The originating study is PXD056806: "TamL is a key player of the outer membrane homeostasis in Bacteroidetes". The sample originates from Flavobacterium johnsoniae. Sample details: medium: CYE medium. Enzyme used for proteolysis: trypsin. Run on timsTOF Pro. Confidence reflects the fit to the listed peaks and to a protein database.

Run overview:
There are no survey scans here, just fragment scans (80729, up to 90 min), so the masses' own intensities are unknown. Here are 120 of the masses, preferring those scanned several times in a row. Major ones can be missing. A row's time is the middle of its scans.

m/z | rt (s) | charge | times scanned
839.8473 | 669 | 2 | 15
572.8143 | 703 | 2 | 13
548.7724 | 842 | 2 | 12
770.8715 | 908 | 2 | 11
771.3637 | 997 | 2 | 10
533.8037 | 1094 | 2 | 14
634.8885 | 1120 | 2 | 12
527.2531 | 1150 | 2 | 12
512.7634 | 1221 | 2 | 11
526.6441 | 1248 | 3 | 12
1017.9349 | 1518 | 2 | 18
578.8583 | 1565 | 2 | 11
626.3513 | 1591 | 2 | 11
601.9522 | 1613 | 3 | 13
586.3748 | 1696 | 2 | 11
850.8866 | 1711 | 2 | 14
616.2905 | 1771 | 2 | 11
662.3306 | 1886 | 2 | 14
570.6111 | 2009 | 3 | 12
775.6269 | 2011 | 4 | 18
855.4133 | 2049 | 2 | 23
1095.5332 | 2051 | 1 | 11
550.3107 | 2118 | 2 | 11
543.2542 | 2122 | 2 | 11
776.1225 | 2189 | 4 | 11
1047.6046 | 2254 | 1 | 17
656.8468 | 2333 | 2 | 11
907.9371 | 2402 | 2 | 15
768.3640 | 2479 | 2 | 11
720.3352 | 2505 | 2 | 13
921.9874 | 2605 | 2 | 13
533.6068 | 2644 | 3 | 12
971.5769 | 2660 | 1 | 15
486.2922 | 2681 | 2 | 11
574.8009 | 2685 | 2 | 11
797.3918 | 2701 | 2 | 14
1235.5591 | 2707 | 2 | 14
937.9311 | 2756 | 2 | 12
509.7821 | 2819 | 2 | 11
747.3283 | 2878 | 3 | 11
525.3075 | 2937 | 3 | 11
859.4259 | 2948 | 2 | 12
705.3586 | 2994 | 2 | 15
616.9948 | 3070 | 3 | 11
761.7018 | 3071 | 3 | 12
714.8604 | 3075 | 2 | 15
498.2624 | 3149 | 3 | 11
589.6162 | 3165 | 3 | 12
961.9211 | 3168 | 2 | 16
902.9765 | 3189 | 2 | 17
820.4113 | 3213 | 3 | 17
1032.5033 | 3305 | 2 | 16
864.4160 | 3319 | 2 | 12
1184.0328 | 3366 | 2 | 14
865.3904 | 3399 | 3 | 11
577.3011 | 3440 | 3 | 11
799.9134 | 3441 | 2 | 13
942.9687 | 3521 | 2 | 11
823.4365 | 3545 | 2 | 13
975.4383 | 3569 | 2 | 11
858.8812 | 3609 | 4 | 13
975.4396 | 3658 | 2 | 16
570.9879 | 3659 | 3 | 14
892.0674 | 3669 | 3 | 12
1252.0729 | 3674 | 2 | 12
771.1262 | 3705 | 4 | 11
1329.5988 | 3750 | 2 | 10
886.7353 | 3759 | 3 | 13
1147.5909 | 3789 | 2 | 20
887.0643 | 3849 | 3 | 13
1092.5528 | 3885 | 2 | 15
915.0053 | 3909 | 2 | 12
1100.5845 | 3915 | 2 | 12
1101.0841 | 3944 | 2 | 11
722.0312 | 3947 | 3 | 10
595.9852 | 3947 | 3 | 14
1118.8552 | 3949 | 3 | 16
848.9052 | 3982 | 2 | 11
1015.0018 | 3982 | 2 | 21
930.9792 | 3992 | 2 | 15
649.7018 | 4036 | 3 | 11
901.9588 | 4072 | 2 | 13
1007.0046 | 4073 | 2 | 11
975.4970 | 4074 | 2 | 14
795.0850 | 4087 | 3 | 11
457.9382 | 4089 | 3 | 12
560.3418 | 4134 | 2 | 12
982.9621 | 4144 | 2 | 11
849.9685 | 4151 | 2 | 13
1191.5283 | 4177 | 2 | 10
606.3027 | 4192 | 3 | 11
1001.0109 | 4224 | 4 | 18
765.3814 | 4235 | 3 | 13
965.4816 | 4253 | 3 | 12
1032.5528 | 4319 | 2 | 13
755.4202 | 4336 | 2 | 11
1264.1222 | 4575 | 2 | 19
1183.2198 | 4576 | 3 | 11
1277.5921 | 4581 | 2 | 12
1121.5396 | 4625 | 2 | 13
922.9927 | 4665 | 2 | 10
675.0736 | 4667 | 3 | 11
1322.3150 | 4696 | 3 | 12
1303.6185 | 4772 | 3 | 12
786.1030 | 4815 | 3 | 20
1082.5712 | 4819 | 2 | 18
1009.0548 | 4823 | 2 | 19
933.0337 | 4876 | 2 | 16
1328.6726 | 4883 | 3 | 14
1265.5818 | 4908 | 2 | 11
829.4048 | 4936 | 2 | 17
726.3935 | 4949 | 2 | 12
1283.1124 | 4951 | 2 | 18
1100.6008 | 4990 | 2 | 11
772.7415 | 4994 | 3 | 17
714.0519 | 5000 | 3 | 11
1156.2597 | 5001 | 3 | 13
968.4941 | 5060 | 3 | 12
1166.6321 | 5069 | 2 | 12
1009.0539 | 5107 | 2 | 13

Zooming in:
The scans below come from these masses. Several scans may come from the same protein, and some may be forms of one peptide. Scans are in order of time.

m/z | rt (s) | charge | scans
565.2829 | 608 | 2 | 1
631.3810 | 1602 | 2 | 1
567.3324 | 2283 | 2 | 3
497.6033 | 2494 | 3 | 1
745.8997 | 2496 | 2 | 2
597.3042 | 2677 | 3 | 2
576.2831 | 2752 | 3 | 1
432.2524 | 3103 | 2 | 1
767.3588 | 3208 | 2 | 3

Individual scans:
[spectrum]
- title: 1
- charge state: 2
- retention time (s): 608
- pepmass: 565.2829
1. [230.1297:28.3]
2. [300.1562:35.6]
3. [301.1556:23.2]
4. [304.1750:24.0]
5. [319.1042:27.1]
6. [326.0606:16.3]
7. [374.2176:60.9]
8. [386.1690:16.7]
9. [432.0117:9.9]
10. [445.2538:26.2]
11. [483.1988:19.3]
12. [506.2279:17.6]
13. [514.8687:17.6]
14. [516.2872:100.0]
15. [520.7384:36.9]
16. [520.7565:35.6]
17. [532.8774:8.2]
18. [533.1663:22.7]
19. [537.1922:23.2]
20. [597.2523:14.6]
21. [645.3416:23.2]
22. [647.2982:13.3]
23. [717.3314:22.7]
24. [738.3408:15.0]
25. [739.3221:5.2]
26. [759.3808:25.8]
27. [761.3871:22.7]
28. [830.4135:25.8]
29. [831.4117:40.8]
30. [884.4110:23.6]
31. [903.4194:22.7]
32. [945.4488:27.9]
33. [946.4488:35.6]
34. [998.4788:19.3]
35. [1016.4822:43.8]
Candidates, best first:
1. IADANEAAAQR: 99%
Protein: Helicase HerA-like C-terminal domain-containing protein (Fjoh_0494, A5FMP5)
Peak labels:
300.1562	b3+
374.2176	y3+
386.1690	int ANEA
445.2538	y4+
516.2872	y5+
597.2523	b6-NH3+
645.3416	y6+
738.3408	b8-H2O+
739.3221	b8-NH3+
759.3808	y7+
830.4135	y8+
945.4488	y9+
998.4788	y10-H2O+
1016.4822	y10+

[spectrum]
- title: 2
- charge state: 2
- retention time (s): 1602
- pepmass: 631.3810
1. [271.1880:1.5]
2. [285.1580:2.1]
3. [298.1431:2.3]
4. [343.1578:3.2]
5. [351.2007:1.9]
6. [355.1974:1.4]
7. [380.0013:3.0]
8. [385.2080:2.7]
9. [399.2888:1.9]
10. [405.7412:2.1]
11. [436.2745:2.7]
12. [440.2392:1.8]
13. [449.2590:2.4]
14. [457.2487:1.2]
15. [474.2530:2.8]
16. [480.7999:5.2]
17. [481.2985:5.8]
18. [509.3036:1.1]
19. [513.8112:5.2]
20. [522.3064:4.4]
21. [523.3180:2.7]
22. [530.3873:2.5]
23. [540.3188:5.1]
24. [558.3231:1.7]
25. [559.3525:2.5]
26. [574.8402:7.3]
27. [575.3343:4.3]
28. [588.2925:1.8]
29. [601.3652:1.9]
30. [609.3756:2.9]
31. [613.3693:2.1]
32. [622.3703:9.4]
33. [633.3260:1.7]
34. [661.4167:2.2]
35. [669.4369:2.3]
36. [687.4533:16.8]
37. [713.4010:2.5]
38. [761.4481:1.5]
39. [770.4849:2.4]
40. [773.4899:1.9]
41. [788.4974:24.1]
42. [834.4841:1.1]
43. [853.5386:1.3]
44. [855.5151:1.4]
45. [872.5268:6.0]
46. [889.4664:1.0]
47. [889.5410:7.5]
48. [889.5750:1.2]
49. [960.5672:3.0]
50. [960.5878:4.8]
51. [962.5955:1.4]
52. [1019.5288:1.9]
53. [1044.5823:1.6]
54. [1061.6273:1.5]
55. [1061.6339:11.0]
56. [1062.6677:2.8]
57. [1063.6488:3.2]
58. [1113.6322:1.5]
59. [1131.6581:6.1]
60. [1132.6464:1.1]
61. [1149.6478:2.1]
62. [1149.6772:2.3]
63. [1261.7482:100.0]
Candidates, best first:
1. ISTATTGTILRK: 99%
Protein: Helicase HerA-like C-terminal domain-containing protein (Fjoh_0494, A5FMP5)
Peak labels:
355.1974	b4-H2O+
436.2745	y8-H2O++
474.2530	b5+
480.7999	y9++
481.2985	y9++ iso1
522.3064	y10-H2O++
558.3231	b11++
574.8402	y11++
622.3703	p-H2O++
669.4369	y6-H2O+
687.4533	y6+
770.4849	y7-H2O+
788.4974	y7+
872.5268	y8-NH3+
889.5410	y8+
960.5878	y9+
1061.6339	y10+
1131.6581	y11-NH3+
1261.7482	p+

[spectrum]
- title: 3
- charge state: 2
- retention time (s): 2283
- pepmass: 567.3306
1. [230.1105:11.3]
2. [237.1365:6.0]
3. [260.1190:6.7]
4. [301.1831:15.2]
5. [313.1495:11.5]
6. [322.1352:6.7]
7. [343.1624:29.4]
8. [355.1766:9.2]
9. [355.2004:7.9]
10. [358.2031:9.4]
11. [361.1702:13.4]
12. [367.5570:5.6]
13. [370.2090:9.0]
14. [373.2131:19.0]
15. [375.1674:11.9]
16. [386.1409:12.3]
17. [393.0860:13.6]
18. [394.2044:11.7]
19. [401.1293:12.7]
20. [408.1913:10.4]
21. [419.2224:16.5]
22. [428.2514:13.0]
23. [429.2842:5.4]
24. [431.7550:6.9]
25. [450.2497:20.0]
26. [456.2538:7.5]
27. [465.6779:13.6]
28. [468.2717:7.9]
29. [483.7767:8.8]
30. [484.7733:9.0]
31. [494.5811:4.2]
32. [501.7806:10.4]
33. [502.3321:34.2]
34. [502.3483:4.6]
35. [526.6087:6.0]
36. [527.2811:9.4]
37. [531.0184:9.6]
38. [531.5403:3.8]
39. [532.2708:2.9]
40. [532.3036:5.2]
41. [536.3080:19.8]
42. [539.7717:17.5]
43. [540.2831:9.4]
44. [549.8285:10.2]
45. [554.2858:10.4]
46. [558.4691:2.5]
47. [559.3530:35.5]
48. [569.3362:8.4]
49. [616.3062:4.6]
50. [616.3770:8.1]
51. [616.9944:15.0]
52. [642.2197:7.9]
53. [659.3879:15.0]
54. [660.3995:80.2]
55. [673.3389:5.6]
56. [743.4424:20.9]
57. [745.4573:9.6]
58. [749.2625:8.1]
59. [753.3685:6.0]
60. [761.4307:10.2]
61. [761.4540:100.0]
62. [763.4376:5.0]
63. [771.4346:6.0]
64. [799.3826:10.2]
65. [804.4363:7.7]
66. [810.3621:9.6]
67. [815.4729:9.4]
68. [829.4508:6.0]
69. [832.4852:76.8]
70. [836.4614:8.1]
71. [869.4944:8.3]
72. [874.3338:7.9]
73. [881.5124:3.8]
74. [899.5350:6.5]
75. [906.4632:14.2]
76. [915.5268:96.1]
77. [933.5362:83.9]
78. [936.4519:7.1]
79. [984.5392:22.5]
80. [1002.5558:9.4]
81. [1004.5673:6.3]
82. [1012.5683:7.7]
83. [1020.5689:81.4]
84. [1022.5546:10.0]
Compared with scan 2, this peptide measures about 128.10 Da lighter. Shifted by that mass: that scan's y6+ to 559.3530 (y5+ here), y7+ to 660.3995 (y6+ here), y8+ to 761.4540 (y7+ here), y9+ to 832.4852 (y8+ here), y10+ to 933.5362 (y9+ here).
Candidates, best first:
1. ISTATTGTILR: 99%
Protein: Helicase HerA-like C-terminal domain-containing protein (Fjoh_0494, A5FMP5)
Peak labels:
355.2004	b4-H2O+
361.1702	int STAT
373.2131	b4+
456.2538	b5-H2O+
501.7806	y10-H2O++
502.3321	y4+
559.3530	y5+
660.3995	y6+
743.4424	y7-H2O+
761.4540	y7+
815.4729	y8-NH3+
832.4852	y8+
915.5268	y9-H2O+
933.5362	y9+
1002.5558	y10-H2O+
1020.5689	y10+

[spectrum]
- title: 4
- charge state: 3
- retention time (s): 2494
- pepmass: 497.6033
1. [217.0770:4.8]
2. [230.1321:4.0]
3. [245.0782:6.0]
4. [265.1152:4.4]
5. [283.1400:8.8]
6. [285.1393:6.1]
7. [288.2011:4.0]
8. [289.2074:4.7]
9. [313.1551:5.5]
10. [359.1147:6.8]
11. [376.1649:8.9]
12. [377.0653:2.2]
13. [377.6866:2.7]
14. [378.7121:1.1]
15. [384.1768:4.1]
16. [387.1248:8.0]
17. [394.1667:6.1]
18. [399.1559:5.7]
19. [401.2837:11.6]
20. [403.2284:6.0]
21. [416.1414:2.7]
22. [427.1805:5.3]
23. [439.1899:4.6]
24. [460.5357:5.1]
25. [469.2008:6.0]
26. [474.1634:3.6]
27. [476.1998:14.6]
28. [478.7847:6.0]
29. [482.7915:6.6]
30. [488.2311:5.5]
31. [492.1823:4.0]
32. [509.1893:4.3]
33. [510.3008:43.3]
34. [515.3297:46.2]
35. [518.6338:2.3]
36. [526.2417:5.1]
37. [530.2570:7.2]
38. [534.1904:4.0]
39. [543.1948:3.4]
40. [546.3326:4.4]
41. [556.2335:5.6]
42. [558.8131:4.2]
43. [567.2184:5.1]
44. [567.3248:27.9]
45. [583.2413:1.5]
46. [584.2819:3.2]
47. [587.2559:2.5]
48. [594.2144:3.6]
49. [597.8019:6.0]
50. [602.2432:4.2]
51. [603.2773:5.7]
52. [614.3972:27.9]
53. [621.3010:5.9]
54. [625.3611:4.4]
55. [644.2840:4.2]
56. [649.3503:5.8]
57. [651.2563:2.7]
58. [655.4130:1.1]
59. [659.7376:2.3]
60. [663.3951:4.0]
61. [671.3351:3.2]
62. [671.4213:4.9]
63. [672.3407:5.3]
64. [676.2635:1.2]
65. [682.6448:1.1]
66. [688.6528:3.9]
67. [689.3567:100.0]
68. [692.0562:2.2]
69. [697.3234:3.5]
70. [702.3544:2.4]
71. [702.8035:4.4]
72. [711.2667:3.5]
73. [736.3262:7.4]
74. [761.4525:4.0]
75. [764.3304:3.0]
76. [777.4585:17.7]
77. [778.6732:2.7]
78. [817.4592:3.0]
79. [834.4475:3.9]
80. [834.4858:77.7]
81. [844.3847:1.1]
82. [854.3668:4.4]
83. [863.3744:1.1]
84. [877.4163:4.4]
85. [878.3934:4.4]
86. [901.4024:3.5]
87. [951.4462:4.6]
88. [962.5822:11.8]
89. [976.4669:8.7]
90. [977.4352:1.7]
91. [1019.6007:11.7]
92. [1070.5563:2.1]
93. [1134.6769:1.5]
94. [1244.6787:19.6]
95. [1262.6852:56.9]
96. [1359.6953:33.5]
Candidates, best first:
1. IDENGKGYVNIIR: 99%
Protein: Helicase HerA-like C-terminal domain-containing protein (Fjoh_0494, A5FMP5)
Peak labels:
245.0782	int DE
288.2011	y2+
401.2837	y3+
416.1414	int DENG
510.3008	y9++
515.3297	y4+
558.8131	y10-NH3++
567.3248	y10++
614.3972	y5+
689.3567	y12++
697.3234	b7-NH3+
777.4585	y6+
817.4592	y7-NH3+
834.4858	y7+
877.4163	b8+
962.5822	y8+
976.4669	b9+
1019.6007	y9+
1244.6787	y11-H2O+
1262.6852	y11+
1359.6953	y12-H2O+

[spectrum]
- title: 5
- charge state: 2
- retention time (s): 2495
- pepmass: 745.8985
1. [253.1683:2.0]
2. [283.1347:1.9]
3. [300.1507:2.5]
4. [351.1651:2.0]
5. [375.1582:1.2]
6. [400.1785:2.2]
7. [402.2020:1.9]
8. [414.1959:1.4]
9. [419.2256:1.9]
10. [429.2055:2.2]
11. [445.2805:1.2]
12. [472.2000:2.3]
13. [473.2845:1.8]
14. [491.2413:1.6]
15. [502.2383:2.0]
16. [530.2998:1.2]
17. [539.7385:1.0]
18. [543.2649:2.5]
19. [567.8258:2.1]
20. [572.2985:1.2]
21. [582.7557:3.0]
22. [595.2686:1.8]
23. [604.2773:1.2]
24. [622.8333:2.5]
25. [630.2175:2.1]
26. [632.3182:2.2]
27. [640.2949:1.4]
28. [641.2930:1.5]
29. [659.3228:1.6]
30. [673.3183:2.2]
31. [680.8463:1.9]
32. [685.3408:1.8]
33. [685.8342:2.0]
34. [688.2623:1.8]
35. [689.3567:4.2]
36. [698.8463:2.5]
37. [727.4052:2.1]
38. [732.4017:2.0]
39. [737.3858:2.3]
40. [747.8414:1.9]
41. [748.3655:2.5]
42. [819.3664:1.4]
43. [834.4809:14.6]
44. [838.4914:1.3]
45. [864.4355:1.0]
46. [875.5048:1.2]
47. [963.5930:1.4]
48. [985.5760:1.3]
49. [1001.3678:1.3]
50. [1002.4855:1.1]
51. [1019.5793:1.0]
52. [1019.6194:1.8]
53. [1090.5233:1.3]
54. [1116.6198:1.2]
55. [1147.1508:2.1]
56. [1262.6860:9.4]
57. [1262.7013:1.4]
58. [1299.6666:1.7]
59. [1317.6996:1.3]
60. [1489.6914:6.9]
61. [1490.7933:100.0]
Same neutral mass as scan 4, in a different charge state and at about the same time. Shared peaks include scan 4's y7+, y9+, y11+ and y12++.
Candidates, best first:
1. IDENGKGYVNIIR: 90%
Protein: Helicase HerA-like C-terminal domain-containing protein (Fjoh_0494, A5FMP5)
Peak labels:
472.2000	b4+
473.2845	y8-NH3++
622.8333	y11-H2O++
640.2949	b6-NH3+
680.8463	y12-NH3++
689.3567	y12++
737.3858	p-NH3++
834.4809	y7+
1019.6194	y9+
1090.5233	b10+
1116.6198	y10-NH3+
1262.6860	y11+
1299.6666	b12-NH3+
1490.7933	p+

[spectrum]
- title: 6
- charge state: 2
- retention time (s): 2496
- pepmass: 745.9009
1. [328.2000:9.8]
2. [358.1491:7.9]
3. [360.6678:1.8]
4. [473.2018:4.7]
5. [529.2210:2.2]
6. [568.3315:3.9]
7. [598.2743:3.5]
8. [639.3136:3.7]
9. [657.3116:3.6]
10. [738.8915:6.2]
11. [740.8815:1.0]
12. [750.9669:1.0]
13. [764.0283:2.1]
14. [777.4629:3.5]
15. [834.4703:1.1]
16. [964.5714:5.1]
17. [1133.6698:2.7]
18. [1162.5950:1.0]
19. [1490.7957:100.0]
Candidates, best first:
1. IDENGKGYVNIIR: 90%
Protein: Helicase HerA-like C-terminal domain-containing protein (Fjoh_0494, A5FMP5)
Peak labels:
529.2210	b5+
639.3136	b6-H2O+
657.3116	b6+
777.4629	y6+
834.4703	y7+
1490.7957	p+

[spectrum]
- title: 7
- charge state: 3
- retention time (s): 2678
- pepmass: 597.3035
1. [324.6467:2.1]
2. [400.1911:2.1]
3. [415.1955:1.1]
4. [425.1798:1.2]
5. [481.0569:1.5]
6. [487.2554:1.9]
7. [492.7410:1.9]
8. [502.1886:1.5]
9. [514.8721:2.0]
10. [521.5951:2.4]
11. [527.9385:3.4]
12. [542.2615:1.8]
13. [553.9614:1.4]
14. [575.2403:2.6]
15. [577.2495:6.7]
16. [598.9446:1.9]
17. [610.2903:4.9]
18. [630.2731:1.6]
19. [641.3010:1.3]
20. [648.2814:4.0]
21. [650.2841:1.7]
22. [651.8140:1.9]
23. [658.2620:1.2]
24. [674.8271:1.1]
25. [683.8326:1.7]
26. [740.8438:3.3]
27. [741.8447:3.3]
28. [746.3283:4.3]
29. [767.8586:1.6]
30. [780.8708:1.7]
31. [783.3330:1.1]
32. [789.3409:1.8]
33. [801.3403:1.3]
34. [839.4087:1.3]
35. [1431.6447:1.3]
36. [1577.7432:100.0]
Candidates, best first:
1. IVPNFTDKNLAEDGEK: 90%
Protein: Phospholipid/cholesterol/gamma-HCH transport system substrate-binding protein (SAMN05444388_10254, A0A1M5IDS1)
Peak labels:
324.6467	y6++
577.2495	y5+
610.2903	y11++
630.2731	y6-H2O+
648.2814	y6+
674.8271	y12-H2O++
683.8326	y12++
740.8438	y13++
780.8708	y14-NH3++
1577.7432	y14+

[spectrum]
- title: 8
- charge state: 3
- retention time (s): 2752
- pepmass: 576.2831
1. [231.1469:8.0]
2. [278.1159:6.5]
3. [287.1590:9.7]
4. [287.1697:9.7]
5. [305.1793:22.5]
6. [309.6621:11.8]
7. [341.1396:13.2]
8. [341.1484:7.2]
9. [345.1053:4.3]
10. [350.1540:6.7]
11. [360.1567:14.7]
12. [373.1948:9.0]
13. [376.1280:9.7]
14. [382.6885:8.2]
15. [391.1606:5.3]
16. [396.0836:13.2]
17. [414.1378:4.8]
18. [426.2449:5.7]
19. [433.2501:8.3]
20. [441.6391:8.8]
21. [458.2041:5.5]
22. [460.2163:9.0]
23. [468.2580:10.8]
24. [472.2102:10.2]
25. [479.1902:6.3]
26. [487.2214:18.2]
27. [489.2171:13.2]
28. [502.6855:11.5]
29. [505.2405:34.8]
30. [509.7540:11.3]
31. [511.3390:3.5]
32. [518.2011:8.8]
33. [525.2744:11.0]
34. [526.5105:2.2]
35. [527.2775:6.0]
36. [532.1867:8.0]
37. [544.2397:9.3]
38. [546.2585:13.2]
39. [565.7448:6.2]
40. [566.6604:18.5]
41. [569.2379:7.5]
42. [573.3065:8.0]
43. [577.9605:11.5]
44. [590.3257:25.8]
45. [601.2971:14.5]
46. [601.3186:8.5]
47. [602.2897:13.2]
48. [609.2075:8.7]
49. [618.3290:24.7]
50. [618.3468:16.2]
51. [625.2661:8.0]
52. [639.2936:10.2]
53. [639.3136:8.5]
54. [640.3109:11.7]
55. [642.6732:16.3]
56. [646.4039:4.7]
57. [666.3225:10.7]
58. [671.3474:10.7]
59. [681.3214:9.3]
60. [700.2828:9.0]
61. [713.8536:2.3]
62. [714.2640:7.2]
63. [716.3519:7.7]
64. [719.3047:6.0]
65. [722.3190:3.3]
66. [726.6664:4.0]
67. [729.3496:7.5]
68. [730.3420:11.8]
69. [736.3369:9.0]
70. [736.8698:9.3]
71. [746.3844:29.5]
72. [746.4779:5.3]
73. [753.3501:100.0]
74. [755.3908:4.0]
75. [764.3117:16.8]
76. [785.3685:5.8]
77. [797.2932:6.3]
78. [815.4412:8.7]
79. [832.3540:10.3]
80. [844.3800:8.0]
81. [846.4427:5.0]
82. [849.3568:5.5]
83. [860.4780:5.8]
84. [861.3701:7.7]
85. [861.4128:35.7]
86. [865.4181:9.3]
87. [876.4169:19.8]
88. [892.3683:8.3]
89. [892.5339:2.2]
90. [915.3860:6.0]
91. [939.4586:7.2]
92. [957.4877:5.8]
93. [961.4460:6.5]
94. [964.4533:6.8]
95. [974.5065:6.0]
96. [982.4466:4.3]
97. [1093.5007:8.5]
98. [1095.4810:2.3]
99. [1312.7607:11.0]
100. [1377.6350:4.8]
Candidates, best first:
1. KDNFIQDINNGYSAK: 99%
Protein: Helicase HerA-like C-terminal domain-containing protein (Fjoh_0494, A5FMP5)
Peak labels:
287.1697	y3-H2O+
305.1793	y3+
309.6621	b5++
341.1484	b3-NH3+
487.2214	b4-H2O+
505.2405	b4+
525.2744	y5+
546.2585	y10-H2O++
601.2971	b5-NH3+
618.3290	b5+
639.3136	y6+
729.3496	b6-NH3+
736.3369	y7-NH3+
746.3844	b6+
753.3501	y7+
844.3800	b7-NH3+
861.4128	b7+
964.4533	y9-NH3+
974.5065	b8+

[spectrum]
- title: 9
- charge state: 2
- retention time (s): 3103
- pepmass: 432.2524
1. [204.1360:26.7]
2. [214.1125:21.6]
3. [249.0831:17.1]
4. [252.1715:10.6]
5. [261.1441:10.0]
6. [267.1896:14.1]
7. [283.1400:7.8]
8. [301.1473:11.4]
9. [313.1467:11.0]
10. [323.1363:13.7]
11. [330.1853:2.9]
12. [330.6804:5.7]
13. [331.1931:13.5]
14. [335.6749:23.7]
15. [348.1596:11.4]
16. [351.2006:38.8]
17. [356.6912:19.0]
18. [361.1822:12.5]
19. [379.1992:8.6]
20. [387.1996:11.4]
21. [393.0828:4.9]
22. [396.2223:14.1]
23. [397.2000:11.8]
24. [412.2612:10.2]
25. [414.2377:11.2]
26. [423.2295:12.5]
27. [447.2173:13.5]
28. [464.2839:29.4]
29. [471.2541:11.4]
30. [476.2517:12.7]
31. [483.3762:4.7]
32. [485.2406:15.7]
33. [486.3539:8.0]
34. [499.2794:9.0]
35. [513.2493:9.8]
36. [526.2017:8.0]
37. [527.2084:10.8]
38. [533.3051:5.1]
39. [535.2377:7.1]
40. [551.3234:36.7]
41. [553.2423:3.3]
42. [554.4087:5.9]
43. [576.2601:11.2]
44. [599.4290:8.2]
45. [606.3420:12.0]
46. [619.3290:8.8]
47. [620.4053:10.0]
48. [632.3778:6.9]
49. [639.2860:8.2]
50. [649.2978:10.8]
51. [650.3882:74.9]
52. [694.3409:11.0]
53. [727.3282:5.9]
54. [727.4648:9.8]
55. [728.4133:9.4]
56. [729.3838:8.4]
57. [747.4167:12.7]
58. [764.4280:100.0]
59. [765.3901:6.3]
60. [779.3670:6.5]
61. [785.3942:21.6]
Candidates, best first:
1. VNVSLFGK: 99%
Protein: Phospholipid/cholesterol/gamma-HCH transport system substrate-binding protein (SAMN05444388_10254, A0A1M5IDS1)
Peak labels:
204.1360	y2+
351.2006	y3+
414.2377	int NVSL
464.2839	y4+
533.3051	y5-H2O+
551.3234	y5+
632.3778	y6-H2O+
650.3882	y6+
747.4167	y7-NH3+
764.4280	y7+

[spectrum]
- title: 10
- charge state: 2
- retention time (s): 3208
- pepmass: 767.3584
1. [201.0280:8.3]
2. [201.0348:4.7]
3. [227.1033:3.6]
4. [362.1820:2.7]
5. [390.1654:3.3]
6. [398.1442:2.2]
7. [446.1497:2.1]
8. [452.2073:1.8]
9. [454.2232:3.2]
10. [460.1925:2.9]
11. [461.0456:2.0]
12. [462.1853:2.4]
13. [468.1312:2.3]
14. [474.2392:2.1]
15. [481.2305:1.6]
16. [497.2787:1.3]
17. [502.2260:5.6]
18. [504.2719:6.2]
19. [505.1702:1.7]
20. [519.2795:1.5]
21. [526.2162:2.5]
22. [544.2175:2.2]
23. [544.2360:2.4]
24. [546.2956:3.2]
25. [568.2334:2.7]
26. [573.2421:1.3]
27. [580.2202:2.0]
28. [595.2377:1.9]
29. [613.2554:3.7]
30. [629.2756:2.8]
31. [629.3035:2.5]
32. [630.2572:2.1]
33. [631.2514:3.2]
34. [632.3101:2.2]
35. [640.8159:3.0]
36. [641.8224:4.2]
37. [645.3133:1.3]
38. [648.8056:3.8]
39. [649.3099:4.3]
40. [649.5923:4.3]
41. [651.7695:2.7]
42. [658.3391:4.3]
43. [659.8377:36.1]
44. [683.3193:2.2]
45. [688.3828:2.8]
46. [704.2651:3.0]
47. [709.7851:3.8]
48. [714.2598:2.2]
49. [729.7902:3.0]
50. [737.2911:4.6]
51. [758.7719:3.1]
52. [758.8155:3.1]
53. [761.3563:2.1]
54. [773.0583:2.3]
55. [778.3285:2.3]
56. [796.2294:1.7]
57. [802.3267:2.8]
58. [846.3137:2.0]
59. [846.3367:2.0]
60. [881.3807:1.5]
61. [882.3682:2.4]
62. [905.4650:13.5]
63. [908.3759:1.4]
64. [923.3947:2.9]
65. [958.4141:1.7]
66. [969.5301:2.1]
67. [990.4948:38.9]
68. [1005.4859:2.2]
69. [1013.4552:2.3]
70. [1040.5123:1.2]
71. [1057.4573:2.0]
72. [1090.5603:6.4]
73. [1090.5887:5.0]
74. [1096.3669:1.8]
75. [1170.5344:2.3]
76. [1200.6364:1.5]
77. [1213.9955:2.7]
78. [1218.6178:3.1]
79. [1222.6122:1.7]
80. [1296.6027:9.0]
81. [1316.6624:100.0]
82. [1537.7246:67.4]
Candidates, best first: not identified

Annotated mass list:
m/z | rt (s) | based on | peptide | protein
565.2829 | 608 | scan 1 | IADANEAAAQR | Helicase HerA-like C-terminal domain-containing protein (A5FMP5)
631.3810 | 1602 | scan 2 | ISTATTGTILRK | Helicase HerA-like C-terminal domain-containing protein (A5FMP5)
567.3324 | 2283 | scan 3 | ISTATTGTILR | Helicase HerA-like C-terminal domain-containing protein (A5FMP5)
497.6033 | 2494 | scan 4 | IDENGKGYVNIIR | Helicase HerA-like C-terminal domain-containing protein (A5FMP5)
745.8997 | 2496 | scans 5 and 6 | IDENGKGYVNIIR | Helicase HerA-like C-terminal domain-containing protein (A5FMP5)
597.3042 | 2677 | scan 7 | IVPNFTDKNLAEDGEK | Phospholipid/cholesterol/gamma-HCH transport system substrate-binding protein (A0A1M5IDS1)
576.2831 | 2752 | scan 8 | KDNFIQDINNGYSAK | Helicase HerA-like C-terminal domain-containing protein (A5FMP5)
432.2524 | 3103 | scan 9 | VNVSLFGK | Phospholipid/cholesterol/gamma-HCH transport system substrate-binding protein (A0A1M5IDS1)
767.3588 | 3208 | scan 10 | no label | -

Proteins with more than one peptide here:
- Scans 1, 2, 3, 4, 5, 6 and 8: 5 peptides of Helicase HerA-like C-terminal domain-containing protein (Fjoh_0494, A5FMP5). These scans cover residues 4-18, 199-210, 236-248 and 449-459 of its 505 residues.
- Scans 7 and 9: 2 peptides of Phospholipid/cholesterol/gamma-HCH transport system substrate-binding protein (SAMN05444388_10254, A0A1M5IDS1). These scans cover residues 110-125 and 296-303 of its 321 residues.